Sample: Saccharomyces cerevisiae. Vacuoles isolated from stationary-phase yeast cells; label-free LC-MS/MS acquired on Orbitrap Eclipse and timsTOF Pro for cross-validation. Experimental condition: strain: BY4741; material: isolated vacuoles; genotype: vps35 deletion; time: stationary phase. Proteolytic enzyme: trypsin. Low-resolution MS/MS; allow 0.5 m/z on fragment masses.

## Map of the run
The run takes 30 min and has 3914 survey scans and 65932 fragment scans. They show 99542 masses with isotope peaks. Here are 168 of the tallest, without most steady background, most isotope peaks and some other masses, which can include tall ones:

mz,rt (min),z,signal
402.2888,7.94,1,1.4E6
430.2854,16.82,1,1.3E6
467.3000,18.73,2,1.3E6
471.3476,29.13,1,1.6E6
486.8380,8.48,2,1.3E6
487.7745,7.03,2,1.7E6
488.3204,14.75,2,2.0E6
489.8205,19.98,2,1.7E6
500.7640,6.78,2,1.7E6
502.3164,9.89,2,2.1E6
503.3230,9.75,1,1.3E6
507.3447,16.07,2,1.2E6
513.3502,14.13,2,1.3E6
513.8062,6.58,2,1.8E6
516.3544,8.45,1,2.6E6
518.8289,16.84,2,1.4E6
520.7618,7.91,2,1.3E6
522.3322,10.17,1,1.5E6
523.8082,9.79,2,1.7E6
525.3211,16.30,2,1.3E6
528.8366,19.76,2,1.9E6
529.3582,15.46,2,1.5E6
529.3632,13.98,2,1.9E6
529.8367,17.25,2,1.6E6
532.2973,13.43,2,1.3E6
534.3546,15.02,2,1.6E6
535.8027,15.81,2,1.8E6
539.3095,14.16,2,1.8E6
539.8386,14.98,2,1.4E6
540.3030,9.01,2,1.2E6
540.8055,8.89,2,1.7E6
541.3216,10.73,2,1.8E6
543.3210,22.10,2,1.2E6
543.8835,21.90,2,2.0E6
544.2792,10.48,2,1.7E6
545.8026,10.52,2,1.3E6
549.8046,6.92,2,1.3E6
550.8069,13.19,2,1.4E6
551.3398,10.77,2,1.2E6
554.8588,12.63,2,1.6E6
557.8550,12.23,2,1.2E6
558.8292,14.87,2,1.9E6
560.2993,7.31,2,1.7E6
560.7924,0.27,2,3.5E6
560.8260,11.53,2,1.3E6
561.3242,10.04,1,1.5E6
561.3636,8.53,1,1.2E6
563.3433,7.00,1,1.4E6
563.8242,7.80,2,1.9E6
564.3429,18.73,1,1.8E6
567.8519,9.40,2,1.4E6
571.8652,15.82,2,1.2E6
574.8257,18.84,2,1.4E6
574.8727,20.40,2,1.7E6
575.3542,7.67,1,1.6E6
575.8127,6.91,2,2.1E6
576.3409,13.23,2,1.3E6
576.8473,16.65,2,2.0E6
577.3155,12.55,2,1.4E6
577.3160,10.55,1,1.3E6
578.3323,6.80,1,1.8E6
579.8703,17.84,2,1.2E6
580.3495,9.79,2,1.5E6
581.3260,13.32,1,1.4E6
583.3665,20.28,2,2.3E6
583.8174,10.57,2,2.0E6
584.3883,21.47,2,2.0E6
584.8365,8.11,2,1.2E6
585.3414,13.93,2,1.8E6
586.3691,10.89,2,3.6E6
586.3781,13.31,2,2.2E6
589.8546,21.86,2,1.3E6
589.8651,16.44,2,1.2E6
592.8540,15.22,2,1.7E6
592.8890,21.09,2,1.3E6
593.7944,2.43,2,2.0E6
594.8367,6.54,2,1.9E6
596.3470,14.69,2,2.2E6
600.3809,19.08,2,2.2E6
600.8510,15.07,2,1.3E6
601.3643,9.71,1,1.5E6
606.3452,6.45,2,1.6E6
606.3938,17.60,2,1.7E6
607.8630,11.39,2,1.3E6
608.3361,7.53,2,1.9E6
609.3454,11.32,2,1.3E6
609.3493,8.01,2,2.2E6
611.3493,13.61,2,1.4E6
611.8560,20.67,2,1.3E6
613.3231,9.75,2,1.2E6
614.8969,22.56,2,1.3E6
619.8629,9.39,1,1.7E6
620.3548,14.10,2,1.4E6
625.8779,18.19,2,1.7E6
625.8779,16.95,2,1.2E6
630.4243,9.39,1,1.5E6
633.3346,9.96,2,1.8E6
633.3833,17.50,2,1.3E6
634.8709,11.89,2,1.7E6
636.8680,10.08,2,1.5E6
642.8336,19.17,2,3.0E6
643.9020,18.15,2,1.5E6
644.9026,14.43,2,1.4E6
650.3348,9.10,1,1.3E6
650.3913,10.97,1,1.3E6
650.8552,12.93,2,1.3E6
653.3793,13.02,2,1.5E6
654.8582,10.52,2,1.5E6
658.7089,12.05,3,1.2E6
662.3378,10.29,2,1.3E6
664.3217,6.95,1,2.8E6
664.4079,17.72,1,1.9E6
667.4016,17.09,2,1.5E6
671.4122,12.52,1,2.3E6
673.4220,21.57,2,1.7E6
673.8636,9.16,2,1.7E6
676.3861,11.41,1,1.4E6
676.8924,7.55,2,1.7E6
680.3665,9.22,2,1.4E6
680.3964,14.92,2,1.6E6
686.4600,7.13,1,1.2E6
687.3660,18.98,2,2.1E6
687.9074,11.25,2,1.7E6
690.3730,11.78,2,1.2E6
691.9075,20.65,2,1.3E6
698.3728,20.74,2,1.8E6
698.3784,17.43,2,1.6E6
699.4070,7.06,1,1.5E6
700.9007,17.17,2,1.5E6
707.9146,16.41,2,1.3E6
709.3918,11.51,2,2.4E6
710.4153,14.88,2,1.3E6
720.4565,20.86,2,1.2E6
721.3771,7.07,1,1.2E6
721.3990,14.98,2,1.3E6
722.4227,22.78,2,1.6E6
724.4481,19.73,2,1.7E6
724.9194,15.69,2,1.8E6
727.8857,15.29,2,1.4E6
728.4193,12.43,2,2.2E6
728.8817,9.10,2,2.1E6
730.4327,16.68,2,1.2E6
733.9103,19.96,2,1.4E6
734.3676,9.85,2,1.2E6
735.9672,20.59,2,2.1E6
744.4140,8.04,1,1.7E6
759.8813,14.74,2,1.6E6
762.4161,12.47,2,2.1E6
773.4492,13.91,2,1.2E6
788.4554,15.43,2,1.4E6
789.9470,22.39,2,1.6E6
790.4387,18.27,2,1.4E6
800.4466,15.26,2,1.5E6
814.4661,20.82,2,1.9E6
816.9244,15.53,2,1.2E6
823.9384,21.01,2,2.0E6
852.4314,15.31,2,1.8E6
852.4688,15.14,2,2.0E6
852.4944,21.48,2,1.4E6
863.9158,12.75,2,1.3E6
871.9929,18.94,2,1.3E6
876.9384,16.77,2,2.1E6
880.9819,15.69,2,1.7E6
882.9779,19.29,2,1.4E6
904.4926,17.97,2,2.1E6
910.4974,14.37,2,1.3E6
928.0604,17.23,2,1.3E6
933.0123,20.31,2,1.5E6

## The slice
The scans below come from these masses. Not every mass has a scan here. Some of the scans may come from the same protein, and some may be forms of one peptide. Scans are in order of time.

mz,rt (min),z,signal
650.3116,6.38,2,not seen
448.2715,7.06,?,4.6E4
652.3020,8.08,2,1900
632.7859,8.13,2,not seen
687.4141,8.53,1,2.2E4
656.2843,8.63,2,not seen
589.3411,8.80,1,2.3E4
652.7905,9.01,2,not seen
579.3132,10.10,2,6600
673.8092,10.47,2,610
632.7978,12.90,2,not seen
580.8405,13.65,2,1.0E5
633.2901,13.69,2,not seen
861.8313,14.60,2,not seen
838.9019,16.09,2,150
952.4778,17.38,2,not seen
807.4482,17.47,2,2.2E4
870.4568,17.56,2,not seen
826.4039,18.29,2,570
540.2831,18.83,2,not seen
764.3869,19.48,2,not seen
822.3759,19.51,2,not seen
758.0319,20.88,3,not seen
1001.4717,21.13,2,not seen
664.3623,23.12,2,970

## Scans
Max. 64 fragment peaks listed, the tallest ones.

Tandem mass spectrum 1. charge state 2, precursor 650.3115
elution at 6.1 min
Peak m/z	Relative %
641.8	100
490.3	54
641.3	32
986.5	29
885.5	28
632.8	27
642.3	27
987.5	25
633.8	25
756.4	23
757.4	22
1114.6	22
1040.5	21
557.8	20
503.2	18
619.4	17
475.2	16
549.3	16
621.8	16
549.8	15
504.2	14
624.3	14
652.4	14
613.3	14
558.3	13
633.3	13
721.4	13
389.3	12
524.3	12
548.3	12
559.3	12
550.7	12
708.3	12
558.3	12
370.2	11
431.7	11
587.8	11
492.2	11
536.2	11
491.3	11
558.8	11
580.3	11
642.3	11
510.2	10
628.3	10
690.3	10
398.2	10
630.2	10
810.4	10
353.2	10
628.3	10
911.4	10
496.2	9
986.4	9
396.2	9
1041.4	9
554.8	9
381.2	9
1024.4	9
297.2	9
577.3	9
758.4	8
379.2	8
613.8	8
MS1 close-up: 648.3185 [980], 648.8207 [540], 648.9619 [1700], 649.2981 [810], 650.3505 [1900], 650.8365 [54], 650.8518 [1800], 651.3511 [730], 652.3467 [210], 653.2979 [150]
Interpretation: GQQTEHETEIK (prob. 99%)
Annotation:
ion	m/z
y3	389.3
y4	490.3
y5	619.4
y6	756.4
y7	885.5
y8	986.5
y9	1114.6
y9^2+	557.8
y10^2+	621.8
b7	810.4
b8	911.4
b9	1040.5
b3-NH3	297.2
b4-NH3	398.2
precursor-H2O^2+	641.3
y4 isotope	491.3
b9 isotope	1041.4

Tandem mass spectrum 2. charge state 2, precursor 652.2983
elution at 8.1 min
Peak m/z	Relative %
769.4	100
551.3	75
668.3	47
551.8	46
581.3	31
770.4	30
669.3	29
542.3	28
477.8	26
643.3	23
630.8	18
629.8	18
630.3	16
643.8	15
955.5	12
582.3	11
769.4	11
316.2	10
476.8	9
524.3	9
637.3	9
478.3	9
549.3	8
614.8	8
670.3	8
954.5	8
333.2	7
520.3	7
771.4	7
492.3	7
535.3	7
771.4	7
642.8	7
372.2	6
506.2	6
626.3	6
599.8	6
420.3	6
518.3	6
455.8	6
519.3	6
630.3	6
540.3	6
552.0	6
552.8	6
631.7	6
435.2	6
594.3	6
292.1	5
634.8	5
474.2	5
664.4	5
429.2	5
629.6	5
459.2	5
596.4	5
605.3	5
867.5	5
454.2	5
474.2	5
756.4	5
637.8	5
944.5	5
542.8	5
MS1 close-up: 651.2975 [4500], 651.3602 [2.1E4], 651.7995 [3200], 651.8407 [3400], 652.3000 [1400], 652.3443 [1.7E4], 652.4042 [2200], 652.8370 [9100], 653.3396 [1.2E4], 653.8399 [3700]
Interpretation: SDFK[Carbamidomethyl]TSGYADR (prob. 75%); or something unlisted (prob. 25%)
Annotation:
ion	m/z
y4	524.3
y5	581.3
y6	668.3
y7	769.4
y8	954.5
y8^2+	477.8
y9^2+	551.3
b4	535.3
y4-H2O	506.2
y9-H2O^2+	542.3
b4-NH3	518.3
precursor-H2O^2+	643.3
y5 isotope	582.3
y7 isotope	770.4

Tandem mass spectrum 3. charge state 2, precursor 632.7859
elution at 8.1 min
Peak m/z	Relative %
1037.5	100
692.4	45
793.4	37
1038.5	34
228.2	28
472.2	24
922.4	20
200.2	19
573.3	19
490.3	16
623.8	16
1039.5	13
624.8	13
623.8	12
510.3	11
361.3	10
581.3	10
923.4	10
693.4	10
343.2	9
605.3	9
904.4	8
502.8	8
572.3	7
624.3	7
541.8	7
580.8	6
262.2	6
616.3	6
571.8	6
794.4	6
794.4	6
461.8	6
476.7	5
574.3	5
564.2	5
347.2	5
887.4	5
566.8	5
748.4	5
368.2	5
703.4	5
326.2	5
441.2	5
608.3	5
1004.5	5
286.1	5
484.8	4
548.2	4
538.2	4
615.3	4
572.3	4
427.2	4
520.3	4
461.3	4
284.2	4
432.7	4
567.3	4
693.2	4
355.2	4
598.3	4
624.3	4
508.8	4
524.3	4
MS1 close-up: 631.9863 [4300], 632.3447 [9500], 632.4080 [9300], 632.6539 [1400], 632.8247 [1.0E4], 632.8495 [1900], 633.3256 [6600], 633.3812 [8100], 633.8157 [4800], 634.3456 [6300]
Interpretation: NIDETSDEVSR (prob. 99%)
Annotation:
ion	m/z
y2	262.2
y3	361.3
y4	490.3
y5	605.3
y6	692.4
y7	793.4
y8	922.4
y8^2+	461.8
y9	1037.5
b2	228.2
b3	343.2
b4	472.2
b5	573.3
y9-H2O^2+	510.3
b3-NH3	326.2
b8-NH3	887.4
a2	200.2
precursor-H2O^2+	623.8
b5 isotope	574.3
y6 isotope	693.2
y7 isotope	794.4
y8 isotope	923.4
y9 isotope	1038.5

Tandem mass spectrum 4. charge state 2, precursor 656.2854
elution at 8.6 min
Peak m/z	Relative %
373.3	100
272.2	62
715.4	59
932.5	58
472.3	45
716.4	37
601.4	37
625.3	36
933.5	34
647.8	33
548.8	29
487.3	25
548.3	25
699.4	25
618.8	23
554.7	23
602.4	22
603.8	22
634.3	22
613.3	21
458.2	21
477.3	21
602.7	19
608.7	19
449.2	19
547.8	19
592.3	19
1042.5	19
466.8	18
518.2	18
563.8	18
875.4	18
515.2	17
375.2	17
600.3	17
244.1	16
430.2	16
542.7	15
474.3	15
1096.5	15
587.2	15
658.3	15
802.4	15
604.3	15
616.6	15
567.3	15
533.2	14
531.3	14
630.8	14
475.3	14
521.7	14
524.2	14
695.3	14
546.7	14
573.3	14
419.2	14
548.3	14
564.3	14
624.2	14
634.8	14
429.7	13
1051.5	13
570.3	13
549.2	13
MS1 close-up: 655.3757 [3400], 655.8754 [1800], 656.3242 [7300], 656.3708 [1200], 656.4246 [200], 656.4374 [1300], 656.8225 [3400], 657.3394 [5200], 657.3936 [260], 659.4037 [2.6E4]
Interpretation: SEYGC[Carbamidomethyl]NEVTPR (prob. 99%)
Annotation:
ion	m/z
y2	272.2
y3	373.3
y4	472.3
y5	601.4
y6	715.4
y7	875.4
y8	932.5
y8^2+	466.8
y9^2+	548.3
b4-H2O	419.2
y8 isotope	933.5

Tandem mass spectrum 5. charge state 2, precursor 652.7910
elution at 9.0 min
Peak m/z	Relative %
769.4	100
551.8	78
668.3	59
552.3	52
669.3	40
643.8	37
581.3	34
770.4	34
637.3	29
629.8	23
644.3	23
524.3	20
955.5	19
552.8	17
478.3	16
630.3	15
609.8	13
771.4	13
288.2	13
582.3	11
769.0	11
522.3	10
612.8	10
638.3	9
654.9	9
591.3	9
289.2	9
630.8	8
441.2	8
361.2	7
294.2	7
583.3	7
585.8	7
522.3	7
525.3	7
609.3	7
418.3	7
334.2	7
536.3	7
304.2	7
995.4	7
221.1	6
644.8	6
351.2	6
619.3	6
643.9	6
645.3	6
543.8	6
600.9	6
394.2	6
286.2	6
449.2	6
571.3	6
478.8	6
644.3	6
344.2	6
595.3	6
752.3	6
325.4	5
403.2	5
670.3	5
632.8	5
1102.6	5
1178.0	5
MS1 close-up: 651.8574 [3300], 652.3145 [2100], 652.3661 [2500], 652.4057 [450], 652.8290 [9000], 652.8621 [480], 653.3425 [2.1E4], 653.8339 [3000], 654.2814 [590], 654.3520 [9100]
Interpretation: SDFK[Carboxymethyl]TSGYADR (prob. 75%); or something unlisted (prob. 25%)
Annotation:
ion	m/z
y3	361.2
y4	524.3
y5	581.3
y6	668.3
y7	769.4
y8	955.5
y8^2+	478.3
y9	1102.6
y9^2+	551.8
b4	536.3
b5	637.3
y3-NH3	344.2
y7-NH3	752.3
b5-H2O	619.3
precursor-H2O^2+	643.8
y4 isotope	525.3
y5 isotope	582.3
b5 isotope	638.3
y7 isotope	770.4

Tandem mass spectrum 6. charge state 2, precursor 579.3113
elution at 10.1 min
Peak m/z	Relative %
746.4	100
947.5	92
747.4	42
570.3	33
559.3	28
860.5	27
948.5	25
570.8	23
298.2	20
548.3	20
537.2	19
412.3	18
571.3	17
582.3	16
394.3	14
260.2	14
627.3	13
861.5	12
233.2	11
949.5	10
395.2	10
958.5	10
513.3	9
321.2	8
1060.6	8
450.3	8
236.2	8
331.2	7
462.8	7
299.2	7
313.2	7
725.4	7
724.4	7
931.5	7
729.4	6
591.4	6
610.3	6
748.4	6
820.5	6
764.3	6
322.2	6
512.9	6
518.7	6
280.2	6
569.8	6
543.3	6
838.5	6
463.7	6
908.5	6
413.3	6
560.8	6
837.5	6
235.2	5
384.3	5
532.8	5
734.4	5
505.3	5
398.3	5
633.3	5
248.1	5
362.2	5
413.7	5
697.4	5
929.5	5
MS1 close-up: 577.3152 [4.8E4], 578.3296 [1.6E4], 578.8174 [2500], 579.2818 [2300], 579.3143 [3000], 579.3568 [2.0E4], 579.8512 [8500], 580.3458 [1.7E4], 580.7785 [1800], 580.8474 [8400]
Interpretation: PISNPTNLSSK (prob. 99%)
Annotation:
ion	m/z
y3	321.2
y5	548.3
y7	746.4
y8	860.5
y9	947.5
y10	1060.6
b3	298.2
b4	412.3
b6	610.3
b7	724.4
b8	837.5
y7-NH3	729.4
y9-H2O	929.5
b3-H2O	280.2
b4-H2O	394.3
b8-NH3	820.5
a4	384.3
a6	582.3
precursor-H2O^2+	570.3
b4 isotope	413.3
y7 isotope	747.4
y8 isotope	861.5
y9 isotope	948.5

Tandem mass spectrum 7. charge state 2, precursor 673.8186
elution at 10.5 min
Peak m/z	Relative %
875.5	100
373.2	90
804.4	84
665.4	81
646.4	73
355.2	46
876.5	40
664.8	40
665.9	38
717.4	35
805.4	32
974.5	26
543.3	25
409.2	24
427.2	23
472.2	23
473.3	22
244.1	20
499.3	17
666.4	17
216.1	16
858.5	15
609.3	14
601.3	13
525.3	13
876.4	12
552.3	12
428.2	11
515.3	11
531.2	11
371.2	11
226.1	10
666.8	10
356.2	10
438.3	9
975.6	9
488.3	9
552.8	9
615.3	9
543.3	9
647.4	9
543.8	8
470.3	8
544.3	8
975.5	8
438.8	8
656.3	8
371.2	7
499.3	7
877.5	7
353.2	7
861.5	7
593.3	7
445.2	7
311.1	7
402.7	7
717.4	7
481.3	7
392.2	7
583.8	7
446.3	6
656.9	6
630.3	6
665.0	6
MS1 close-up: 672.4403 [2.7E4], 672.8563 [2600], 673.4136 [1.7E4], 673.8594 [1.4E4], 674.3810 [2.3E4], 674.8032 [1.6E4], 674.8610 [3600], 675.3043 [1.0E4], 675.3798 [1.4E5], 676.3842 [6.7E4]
Interpretation: ENEVASAFQSHK (prob. 99%)
Annotation:
ion	m/z
y3	371.2
y4	499.3
y5	646.4
y6	717.4
y7	804.4
y7^2+	402.7
y8	875.5
y8^2+	438.3
y9	974.5
y10^2+	552.3
y11^2+	609.3
b2	244.1
b3	373.2
b4	472.2
b5	543.3
b6	630.3
y3-H2O	353.2
y4-H2O	481.3
y8-NH3	858.5
b2-H2O	226.1
b3-H2O	355.2
b5-H2O	525.3
a2	216.1
a5	515.3
precursor-H2O^2+	664.8
y5 isotope	647.4
y7 isotope	805.4
y8 isotope	876.4
y9 isotope	975.5

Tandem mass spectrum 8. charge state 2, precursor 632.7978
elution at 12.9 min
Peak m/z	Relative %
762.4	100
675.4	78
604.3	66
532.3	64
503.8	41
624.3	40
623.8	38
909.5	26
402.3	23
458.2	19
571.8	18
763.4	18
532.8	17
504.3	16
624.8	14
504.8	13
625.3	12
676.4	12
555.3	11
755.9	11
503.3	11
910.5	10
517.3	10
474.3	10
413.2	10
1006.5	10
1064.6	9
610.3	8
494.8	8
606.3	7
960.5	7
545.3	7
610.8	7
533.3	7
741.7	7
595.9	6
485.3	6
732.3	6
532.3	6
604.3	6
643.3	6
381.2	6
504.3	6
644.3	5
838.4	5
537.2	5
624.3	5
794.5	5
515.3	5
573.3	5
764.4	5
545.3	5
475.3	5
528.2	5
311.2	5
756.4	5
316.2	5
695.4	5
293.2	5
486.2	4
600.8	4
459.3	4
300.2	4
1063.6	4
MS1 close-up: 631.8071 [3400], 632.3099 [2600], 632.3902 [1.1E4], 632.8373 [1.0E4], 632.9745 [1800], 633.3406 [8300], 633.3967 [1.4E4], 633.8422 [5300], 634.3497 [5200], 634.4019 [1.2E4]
Interpretation: SNGPFSASDLNR (prob. 99%)
Annotation:
ion	m/z
y3	402.3
y4	517.3
y5	604.3
y6	675.4
y7	762.4
y8	909.5
y9	1006.5
y9^2+	503.8
y10	1063.6
y10^2+	532.3
b5	503.3
b5-H2O	485.3
b6-NH3	573.3
b7-H2O	643.3
precursor-H2O^2+	623.8
y6 isotope	676.4
y7 isotope	763.4
y8 isotope	910.5

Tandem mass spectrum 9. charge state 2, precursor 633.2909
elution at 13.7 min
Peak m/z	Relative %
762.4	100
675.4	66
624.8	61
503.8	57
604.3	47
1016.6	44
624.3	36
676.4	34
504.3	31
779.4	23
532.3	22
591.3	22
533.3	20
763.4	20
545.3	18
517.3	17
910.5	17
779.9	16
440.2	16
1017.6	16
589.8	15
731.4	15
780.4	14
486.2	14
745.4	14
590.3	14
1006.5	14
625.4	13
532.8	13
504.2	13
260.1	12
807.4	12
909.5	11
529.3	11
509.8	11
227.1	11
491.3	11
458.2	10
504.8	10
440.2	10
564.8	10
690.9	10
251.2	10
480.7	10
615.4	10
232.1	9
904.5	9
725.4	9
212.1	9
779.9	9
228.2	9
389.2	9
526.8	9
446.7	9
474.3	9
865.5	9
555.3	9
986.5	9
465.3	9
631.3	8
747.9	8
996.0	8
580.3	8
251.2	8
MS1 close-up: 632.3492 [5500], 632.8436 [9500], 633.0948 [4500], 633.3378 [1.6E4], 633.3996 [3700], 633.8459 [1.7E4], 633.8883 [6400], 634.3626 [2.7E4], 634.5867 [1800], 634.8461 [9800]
Compared with scan 8, the neutral mass is about 0.99 Da heavier. Recurring here: that scan's y4, y5, y6, y7, y8, y9, y9^2+ and y10^2+.
Interpretation: SN[Deamidated]GPFSASDLNR (prob. 95%)
Annotation:
ion	m/z
y4	517.3
y5	604.3
y6	675.4
y7	762.4
y8	909.5
y9	1006.5
y9^2+	503.8
y10^2+	532.3
y11^2+	589.8
b3	260.1
b5	504.3
b6	591.3
y7-NH3	745.4
b5-H2O	486.2
b8-H2O	731.4
a3	232.1
precursor-H2O^2+	624.3
y6 isotope	676.4
y7 isotope	763.4

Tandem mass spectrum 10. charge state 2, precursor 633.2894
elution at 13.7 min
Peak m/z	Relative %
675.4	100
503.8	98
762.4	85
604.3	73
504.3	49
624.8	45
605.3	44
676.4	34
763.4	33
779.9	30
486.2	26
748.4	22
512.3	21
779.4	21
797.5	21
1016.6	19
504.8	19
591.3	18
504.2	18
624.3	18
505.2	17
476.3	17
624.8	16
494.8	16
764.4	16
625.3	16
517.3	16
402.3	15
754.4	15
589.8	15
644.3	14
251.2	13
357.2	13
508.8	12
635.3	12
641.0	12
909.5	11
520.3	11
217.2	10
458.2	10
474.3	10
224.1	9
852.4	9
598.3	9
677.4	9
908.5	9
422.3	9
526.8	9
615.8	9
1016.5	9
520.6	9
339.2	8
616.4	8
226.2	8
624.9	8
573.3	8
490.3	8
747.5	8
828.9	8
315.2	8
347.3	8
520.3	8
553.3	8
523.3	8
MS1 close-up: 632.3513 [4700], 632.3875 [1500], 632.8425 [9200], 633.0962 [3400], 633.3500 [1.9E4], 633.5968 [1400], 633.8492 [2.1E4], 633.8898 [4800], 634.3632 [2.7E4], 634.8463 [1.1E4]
Same precursor as scan 9 and at about the same time. Shared peaks include that scan's b6, y4, y5, y6, y7, y8, y9^2+ and y11^2+.
Interpretation: SN[Deamidated]GPFSASDLNR (prob. 98%)
Annotation:
ion	m/z
y3	402.3
y4	517.3
y5	604.3
y6	675.4
y7	762.4
y8	909.5
y9^2+	503.8
y11^2+	589.8
b4	357.2
b5	504.3
b6	591.3
y10-H2O^2+	523.3
b4-H2O	339.2
b5-H2O	486.2
b6-H2O	573.3
b7-H2O	644.3
a5	476.3
precursor-H2O^2+	624.3
y6 isotope	676.4
y7 isotope	763.4

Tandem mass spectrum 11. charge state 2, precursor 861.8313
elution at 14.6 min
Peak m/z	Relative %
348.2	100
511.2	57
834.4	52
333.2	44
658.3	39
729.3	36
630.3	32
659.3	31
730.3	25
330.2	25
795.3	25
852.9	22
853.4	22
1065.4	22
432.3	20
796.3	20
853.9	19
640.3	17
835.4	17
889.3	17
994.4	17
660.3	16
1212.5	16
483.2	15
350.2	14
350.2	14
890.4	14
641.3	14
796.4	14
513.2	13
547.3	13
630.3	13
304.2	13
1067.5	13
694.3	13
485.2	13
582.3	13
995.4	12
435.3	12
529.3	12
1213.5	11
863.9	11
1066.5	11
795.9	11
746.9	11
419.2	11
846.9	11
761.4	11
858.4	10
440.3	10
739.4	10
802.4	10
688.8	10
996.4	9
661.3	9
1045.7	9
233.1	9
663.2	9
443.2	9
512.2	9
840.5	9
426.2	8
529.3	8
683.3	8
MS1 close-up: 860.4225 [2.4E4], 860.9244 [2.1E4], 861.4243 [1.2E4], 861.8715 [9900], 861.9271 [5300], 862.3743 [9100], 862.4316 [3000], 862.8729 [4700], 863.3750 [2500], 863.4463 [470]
Interpretation: MTDYFAC[Carbamidomethyl]GDDDVKAD (prob. 99%)
Annotation:
ion	m/z
y3	333.2
y4	432.3
y5	547.3
y8	834.4
y9	994.4
y10	1065.4
y11	1212.5
b2	233.1
b3	348.2
b4	511.2
b5	658.3
b6	729.3
b7	889.3
y5-H2O	529.3
b3-H2O	330.2
b5-H2O	640.3
a4	483.2
a5	630.3
precursor-H2O^2+	852.9
b4 isotope	512.2
y8 isotope	835.4
y9 isotope	995.4
y10 isotope	1066.5
y11 isotope	1213.5

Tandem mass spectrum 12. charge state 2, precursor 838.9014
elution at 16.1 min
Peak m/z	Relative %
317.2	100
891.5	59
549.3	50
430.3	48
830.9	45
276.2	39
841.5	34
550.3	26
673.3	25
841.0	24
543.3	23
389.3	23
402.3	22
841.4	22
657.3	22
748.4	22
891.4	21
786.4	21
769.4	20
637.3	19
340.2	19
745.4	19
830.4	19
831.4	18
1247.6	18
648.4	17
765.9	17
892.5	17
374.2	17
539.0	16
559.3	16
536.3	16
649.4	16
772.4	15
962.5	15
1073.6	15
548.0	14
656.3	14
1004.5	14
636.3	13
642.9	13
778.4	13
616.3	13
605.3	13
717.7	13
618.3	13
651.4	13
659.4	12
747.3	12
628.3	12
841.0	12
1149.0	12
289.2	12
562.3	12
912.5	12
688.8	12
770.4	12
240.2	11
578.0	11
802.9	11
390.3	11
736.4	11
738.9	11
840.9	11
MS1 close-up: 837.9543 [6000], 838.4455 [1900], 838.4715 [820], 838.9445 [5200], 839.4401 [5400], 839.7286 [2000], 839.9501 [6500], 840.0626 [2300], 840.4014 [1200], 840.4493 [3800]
Interpretation: MGQIENLNEVC[Carbamidomethyl]LEK (prob. 99%)
Annotation:
ion	m/z
y2	276.2
y3	389.3
y4	549.3
y5	648.4
y7	891.5
y8	1004.5
y10	1247.6
b3	317.2
b4	430.3
b5	559.3
b6	673.3
b7	786.4
b6-NH3	656.3
b7-NH3	769.4
a3	289.2
a4	402.3
b7-NH3 isotope	770.4
y7 isotope	892.5

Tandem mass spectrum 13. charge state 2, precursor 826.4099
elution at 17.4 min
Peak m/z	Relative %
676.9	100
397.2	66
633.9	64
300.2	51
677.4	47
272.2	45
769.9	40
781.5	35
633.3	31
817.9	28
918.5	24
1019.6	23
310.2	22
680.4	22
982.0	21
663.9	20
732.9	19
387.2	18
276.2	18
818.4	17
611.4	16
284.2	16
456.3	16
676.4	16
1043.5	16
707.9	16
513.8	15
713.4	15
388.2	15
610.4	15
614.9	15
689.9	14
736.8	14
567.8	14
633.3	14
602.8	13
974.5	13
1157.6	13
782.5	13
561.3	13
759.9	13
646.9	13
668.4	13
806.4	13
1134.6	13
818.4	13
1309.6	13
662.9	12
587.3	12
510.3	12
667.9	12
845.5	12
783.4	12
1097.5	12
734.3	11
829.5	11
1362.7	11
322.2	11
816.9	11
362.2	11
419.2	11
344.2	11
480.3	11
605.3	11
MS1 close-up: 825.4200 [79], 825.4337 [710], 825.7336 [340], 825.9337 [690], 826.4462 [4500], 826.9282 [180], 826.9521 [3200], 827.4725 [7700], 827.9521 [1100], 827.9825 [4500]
Interpretation: LWSMDTHTALVSYK (prob. 99%)
Annotation:
ion	m/z
y2	310.2
y3	397.2
y6	680.4
y7	781.5
y8	918.5
y9	1019.6
y9^2+	510.3
y10	1134.6
y10^2+	567.8
y12^2+	676.9
y13^2+	769.9
b2	300.2
b3	387.2
b5	633.3
b6	734.3
b9	1043.5
a2	272.2
a5	605.3
y7 isotope	782.5

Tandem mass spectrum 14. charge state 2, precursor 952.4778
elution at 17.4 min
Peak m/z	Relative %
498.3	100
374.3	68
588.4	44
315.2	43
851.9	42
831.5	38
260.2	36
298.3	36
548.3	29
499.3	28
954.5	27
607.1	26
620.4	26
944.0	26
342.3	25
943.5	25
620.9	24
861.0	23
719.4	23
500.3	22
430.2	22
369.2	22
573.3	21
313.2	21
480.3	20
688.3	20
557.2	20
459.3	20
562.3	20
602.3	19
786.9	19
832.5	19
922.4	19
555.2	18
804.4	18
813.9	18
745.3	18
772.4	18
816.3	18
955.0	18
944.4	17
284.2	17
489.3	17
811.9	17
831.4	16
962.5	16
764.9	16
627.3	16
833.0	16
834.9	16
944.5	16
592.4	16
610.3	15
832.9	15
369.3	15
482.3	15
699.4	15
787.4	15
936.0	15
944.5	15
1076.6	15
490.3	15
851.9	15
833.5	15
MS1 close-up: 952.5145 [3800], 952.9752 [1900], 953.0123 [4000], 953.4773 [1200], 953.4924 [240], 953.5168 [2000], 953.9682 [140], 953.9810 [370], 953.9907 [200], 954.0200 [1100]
Interpretation: LALAENDTNMNETLNLK (prob. 99%)
Annotation:
ion	m/z
y2	260.2
y3	374.3
y5	588.4
y7	831.5
y8	962.5
y9	1076.6
b3	298.3
b4	369.2
b5	498.3
b5-H2O	480.3
a7 or y6-H2O	699.4
precursor-H2O^2+	943.5
b5 isotope	499.3
y7 isotope	832.5

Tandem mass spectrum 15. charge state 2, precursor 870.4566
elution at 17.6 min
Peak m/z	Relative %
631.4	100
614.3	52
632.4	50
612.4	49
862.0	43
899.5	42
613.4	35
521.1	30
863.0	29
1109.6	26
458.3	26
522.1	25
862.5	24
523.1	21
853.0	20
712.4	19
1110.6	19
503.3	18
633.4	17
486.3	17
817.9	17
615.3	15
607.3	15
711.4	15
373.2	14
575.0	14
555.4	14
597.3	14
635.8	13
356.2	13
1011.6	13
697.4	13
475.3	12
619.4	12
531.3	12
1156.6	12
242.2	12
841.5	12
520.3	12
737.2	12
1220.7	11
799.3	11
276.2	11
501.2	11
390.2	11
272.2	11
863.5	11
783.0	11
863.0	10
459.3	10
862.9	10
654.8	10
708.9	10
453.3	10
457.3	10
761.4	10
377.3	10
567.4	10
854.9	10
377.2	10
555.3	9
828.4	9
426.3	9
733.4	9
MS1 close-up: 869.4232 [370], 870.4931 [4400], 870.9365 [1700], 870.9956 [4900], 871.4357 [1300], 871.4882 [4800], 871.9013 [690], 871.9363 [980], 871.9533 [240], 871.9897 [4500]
Interpretation: QFNLQPISTPENVPR (prob. 99%)
Annotation:
ion	m/z
y2	272.2
y5	614.3
y8	899.5
y10	1109.6
y10^2+	555.4
y11^2+	619.4
b2	276.2
b3	390.2
b4	503.3
b5	631.4
b7	841.5
y5-NH3	597.3
y11-NH3	1220.7
b3-NH3	373.2
b4-NH3	486.3
b9-H2O	1011.6
a4	475.3
y6 or b6-NH3	711.4
y5 isotope	615.3
b5 isotope	632.4
y10 isotope	1110.6

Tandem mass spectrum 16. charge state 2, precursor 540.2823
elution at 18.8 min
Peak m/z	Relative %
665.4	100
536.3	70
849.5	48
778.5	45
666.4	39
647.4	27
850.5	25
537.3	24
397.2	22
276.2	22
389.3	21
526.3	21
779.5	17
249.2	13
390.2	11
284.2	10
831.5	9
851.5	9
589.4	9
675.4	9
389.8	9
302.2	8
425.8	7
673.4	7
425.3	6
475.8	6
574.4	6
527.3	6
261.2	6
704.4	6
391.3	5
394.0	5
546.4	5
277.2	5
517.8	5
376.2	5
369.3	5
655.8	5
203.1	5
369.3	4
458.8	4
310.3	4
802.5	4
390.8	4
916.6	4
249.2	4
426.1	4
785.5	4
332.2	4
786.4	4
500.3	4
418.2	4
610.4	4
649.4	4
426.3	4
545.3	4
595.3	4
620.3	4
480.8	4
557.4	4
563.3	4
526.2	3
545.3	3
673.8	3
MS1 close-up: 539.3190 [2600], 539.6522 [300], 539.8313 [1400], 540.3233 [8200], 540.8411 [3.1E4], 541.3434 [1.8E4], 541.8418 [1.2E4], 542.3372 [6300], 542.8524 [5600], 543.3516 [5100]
Interpretation: ETALEFLEK (prob. 99%)
Annotation:
ion	m/z
y2	276.2
y3	389.3
y4	536.3
y5	665.4
y6	778.5
y6^2+	389.8
y7	849.5
y7^2+	425.3
y8^2+	475.8
b3	302.2
y5-H2O	647.4
y7-H2O	831.5
b3-H2O	284.2
b4-H2O	397.2
b5-H2O	526.3
b6-H2O	673.4
a2	203.1
b5-H2O isotope	527.3
y4 isotope	537.3
y5 isotope	666.4
y6 isotope	779.5
y7 isotope	850.5

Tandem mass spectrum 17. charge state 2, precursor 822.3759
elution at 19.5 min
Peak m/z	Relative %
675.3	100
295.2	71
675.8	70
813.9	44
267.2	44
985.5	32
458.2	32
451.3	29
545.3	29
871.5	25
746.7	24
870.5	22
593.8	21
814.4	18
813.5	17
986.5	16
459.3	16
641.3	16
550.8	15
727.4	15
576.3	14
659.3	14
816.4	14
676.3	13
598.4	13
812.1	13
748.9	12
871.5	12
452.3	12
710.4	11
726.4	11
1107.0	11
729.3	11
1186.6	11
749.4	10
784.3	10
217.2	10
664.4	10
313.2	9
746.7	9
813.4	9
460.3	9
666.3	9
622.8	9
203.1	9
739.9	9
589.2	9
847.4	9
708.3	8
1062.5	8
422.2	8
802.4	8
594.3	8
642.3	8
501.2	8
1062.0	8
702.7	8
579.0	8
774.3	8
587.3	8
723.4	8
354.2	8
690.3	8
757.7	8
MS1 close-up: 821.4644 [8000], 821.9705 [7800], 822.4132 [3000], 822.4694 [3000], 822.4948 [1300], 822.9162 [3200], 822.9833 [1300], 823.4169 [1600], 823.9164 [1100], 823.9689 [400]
Interpretation: FFYSNN[Deamidated]GSQFYIR (prob. 95%)
Annotation:
ion	m/z
y3	451.3
y4	598.4
y5	726.4
y6	813.5
y7	870.5
y8	985.5
y10	1186.6
y10^2+	593.8
y11^2+	675.3
y12^2+	748.9
b2	295.2
b3	458.2
b4	545.3
b5	659.3
b6	774.3
y5-H2O	708.3
b5-H2O	641.3
a2	267.2
y3 isotope	452.3
y7 isotope	871.5
y8 isotope	986.5

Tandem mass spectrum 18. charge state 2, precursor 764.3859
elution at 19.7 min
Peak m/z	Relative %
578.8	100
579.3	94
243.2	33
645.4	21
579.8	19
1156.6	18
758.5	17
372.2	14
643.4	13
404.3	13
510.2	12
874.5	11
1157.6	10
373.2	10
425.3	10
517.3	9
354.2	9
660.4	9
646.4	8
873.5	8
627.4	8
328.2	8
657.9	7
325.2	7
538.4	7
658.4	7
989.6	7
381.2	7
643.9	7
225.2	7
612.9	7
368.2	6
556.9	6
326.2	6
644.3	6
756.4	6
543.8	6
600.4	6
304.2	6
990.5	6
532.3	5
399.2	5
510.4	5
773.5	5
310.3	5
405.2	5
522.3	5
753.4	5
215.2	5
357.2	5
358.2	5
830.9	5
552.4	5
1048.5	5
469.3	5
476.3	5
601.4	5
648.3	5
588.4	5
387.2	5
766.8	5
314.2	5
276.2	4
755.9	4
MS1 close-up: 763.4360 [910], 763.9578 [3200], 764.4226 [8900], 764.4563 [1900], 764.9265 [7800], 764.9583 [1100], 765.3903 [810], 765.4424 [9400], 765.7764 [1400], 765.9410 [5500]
Interpretation: ELEPWDLQLQEK (prob. 99%)
Annotation:
ion	m/z
y2	276.2
y3	404.3
y4	517.3
y5	645.4
y6	758.5
y7	873.5
y9	1156.6
y9^2+	578.8
y10^2+	643.4
b2	243.2
b3	372.2
b4	469.3
y3-NH3	387.2
b2-H2O	225.2
b3-H2O	354.2
a2	215.2
y5 isotope	646.4
y9 isotope	1157.6

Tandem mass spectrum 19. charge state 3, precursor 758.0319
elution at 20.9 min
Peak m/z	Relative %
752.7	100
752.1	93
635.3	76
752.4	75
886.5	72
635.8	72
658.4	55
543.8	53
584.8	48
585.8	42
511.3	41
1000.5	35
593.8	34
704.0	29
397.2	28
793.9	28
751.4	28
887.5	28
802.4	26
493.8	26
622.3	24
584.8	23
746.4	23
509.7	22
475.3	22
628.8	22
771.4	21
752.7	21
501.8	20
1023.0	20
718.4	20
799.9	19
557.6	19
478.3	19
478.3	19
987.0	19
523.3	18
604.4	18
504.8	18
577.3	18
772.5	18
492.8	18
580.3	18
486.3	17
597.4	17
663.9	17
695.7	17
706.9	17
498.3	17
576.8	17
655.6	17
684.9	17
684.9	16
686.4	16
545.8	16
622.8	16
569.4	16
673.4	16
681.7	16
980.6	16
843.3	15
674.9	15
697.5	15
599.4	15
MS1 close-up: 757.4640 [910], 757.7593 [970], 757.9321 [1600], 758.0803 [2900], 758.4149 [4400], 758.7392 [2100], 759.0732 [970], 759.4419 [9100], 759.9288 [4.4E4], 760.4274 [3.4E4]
Interpretation: TSINRDDPTWTVDLFNSYK (prob. 99%)
Annotation:
ion	m/z
y3	397.2
y4	511.3
y5	658.4
y6	771.4
y7	886.5
y9^2+	543.8
b7	802.4
b9	1000.5
b10^2+	593.8
b13^2+	751.4
b10-H2O^2+	584.8
b11-H2O^2+	635.3
precursor-H2O^3+	752.4
y7 isotope	887.5

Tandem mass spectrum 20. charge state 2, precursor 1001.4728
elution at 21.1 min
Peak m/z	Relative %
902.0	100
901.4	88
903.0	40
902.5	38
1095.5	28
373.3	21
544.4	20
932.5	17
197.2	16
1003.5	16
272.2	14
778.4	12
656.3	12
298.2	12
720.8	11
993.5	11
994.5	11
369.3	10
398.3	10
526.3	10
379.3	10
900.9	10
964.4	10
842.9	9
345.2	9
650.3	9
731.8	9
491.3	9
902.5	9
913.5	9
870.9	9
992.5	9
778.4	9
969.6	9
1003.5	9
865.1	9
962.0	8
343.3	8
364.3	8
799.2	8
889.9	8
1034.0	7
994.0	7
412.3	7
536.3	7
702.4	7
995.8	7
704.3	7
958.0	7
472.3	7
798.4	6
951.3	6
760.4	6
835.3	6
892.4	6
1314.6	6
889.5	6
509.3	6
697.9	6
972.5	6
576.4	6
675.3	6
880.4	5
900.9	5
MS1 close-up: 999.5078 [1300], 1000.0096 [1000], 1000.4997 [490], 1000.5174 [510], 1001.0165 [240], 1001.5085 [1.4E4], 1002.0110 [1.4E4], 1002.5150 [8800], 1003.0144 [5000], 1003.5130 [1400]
Against scan 4, the neutral mass is about 690.37 Da heavier. Shared peaks include scan 4's y2, y3, y4 and y8.
Interpretation: SIPVFFSEYGC[Carbamidomethyl]NEVTPR (prob. 99%)
Annotation:
ion	m/z
y2	272.2
y3	373.3
y4	472.3
y8	932.5
y9	1095.5
y11^2+	656.3
y15^2+	901.4
y16^2+	958.0
b3	298.2
b5	544.4
b7	778.4
y15-H2O^2+	892.4
b4-H2O	379.3
b5-H2O	526.3
b7-H2O	760.4
b8-H2O	889.5
a4	369.3
precursor-H2O^2+	992.5

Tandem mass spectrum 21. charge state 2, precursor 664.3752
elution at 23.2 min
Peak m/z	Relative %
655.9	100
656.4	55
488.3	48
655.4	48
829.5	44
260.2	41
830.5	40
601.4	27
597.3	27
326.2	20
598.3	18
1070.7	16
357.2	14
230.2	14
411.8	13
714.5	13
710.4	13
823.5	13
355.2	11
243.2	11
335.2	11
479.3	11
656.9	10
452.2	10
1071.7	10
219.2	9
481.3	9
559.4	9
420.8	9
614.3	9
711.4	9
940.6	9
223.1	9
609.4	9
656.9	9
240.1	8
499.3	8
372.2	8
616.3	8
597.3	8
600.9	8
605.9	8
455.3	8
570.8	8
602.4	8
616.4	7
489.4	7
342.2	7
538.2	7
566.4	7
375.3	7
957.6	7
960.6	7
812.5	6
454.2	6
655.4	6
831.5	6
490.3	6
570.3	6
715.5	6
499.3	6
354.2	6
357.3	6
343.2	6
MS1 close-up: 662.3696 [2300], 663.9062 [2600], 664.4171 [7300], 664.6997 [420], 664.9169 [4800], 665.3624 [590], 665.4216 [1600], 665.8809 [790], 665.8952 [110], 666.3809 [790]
Interpretation: QELQDLILDLK (prob. 99%)
Annotation:
ion	m/z
y2	260.2
y3	375.3
y4	488.3
y5	601.4
y6	714.5
y7	829.5
y8	957.6
y8^2+	479.3
y9	1070.7
b4	499.3
b5	614.3
y2-NH3	243.2
y3-H2O	357.2
y8-NH3	940.6
b2-H2O	240.1
b3-NH3	354.2
b4-H2O	481.3
b5-NH3	597.3
b6-NH3	710.4
b7-NH3	823.5
a2	230.2
precursor-H2O^2+	655.4
y4 isotope	489.4
y5 isotope	602.4
y6 isotope	715.5
y9 isotope	1071.7

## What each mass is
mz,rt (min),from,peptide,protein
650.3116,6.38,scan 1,GQQTEHETEIK,SMC4
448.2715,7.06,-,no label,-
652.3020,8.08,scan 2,SDFK[Carbamidomethyl]TSGYADR (uncertain),"GAS1, if the peptide is right"
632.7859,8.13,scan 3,NIDETSDEVSR,SMC4
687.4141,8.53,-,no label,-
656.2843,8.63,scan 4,SEYGC[Carbamidomethyl]NEVTPR,GAS1
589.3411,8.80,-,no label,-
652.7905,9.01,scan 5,SDFK[Carboxymethyl]TSGYADR (uncertain),"GAS1, if the peptide is right"
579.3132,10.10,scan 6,PISNPTNLSSK,TAF5
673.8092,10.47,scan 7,ENEVASAFQSHK,TAF5
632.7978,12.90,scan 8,SNGPFSASDLNR,TAF5
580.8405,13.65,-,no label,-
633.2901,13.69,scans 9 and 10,SN[Deamidated]GPFSASDLNR,TAF5
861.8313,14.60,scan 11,MTDYFAC[Carbamidomethyl]GDDDVKAD,GAS1
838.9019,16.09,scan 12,MGQIENLNEVC[Carbamidomethyl]LEK,SMC4
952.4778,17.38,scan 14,LALAENDTNMNETLNLK,SMC4
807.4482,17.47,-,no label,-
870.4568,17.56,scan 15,QFNLQPISTPENVPR,SMC4
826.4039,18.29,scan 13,LWSMDTHTALVSYK,TAF5
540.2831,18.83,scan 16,ETALEFLEK,SMC4
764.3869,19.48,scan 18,ELEPWDLQLQEK,SMC4
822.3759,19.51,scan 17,FFYSNN[Deamidated]GSQFYIR,GAS1
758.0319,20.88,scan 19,TSINRDDPTWTVDLFNSYK,GAS1
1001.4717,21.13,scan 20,SIPVFFSEYGC[Carbamidomethyl]NEVTPR,GAS1
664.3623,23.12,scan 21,QELQDLILDLK,SMC4

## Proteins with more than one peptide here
- Scans 1, 3, 12, 14, 15, 16, 18 and 21: 8 peptides of Structural maintenance of chromosomes protein 4 (SMC4, Q12267). These scans cover residues 344-357, 376-384, 510-520, 557-568, 608-618, 749-763, 1042-1058 and 1176-1186 of its 1418 residues.
- Scans 4, 11, 17, 19 and 20: 5 peptides of 1,3-beta-glucanosyltransferase GAS1 (GAS1, P22146). These scans cover residues 35-47, 123-141, 210-224 and 255-271 of its 559 residues. Scans 2 and 5 may belong here too.
- Scans 6, 7, 8, 9, 10 and 13: 4 peptides of SAGA complex/transcription factor TFIID complex subunit TAF5 (TAF5, P38129). These scans cover residues 51-62, 120-130, 230-241 and 551-564 of its 798 residues.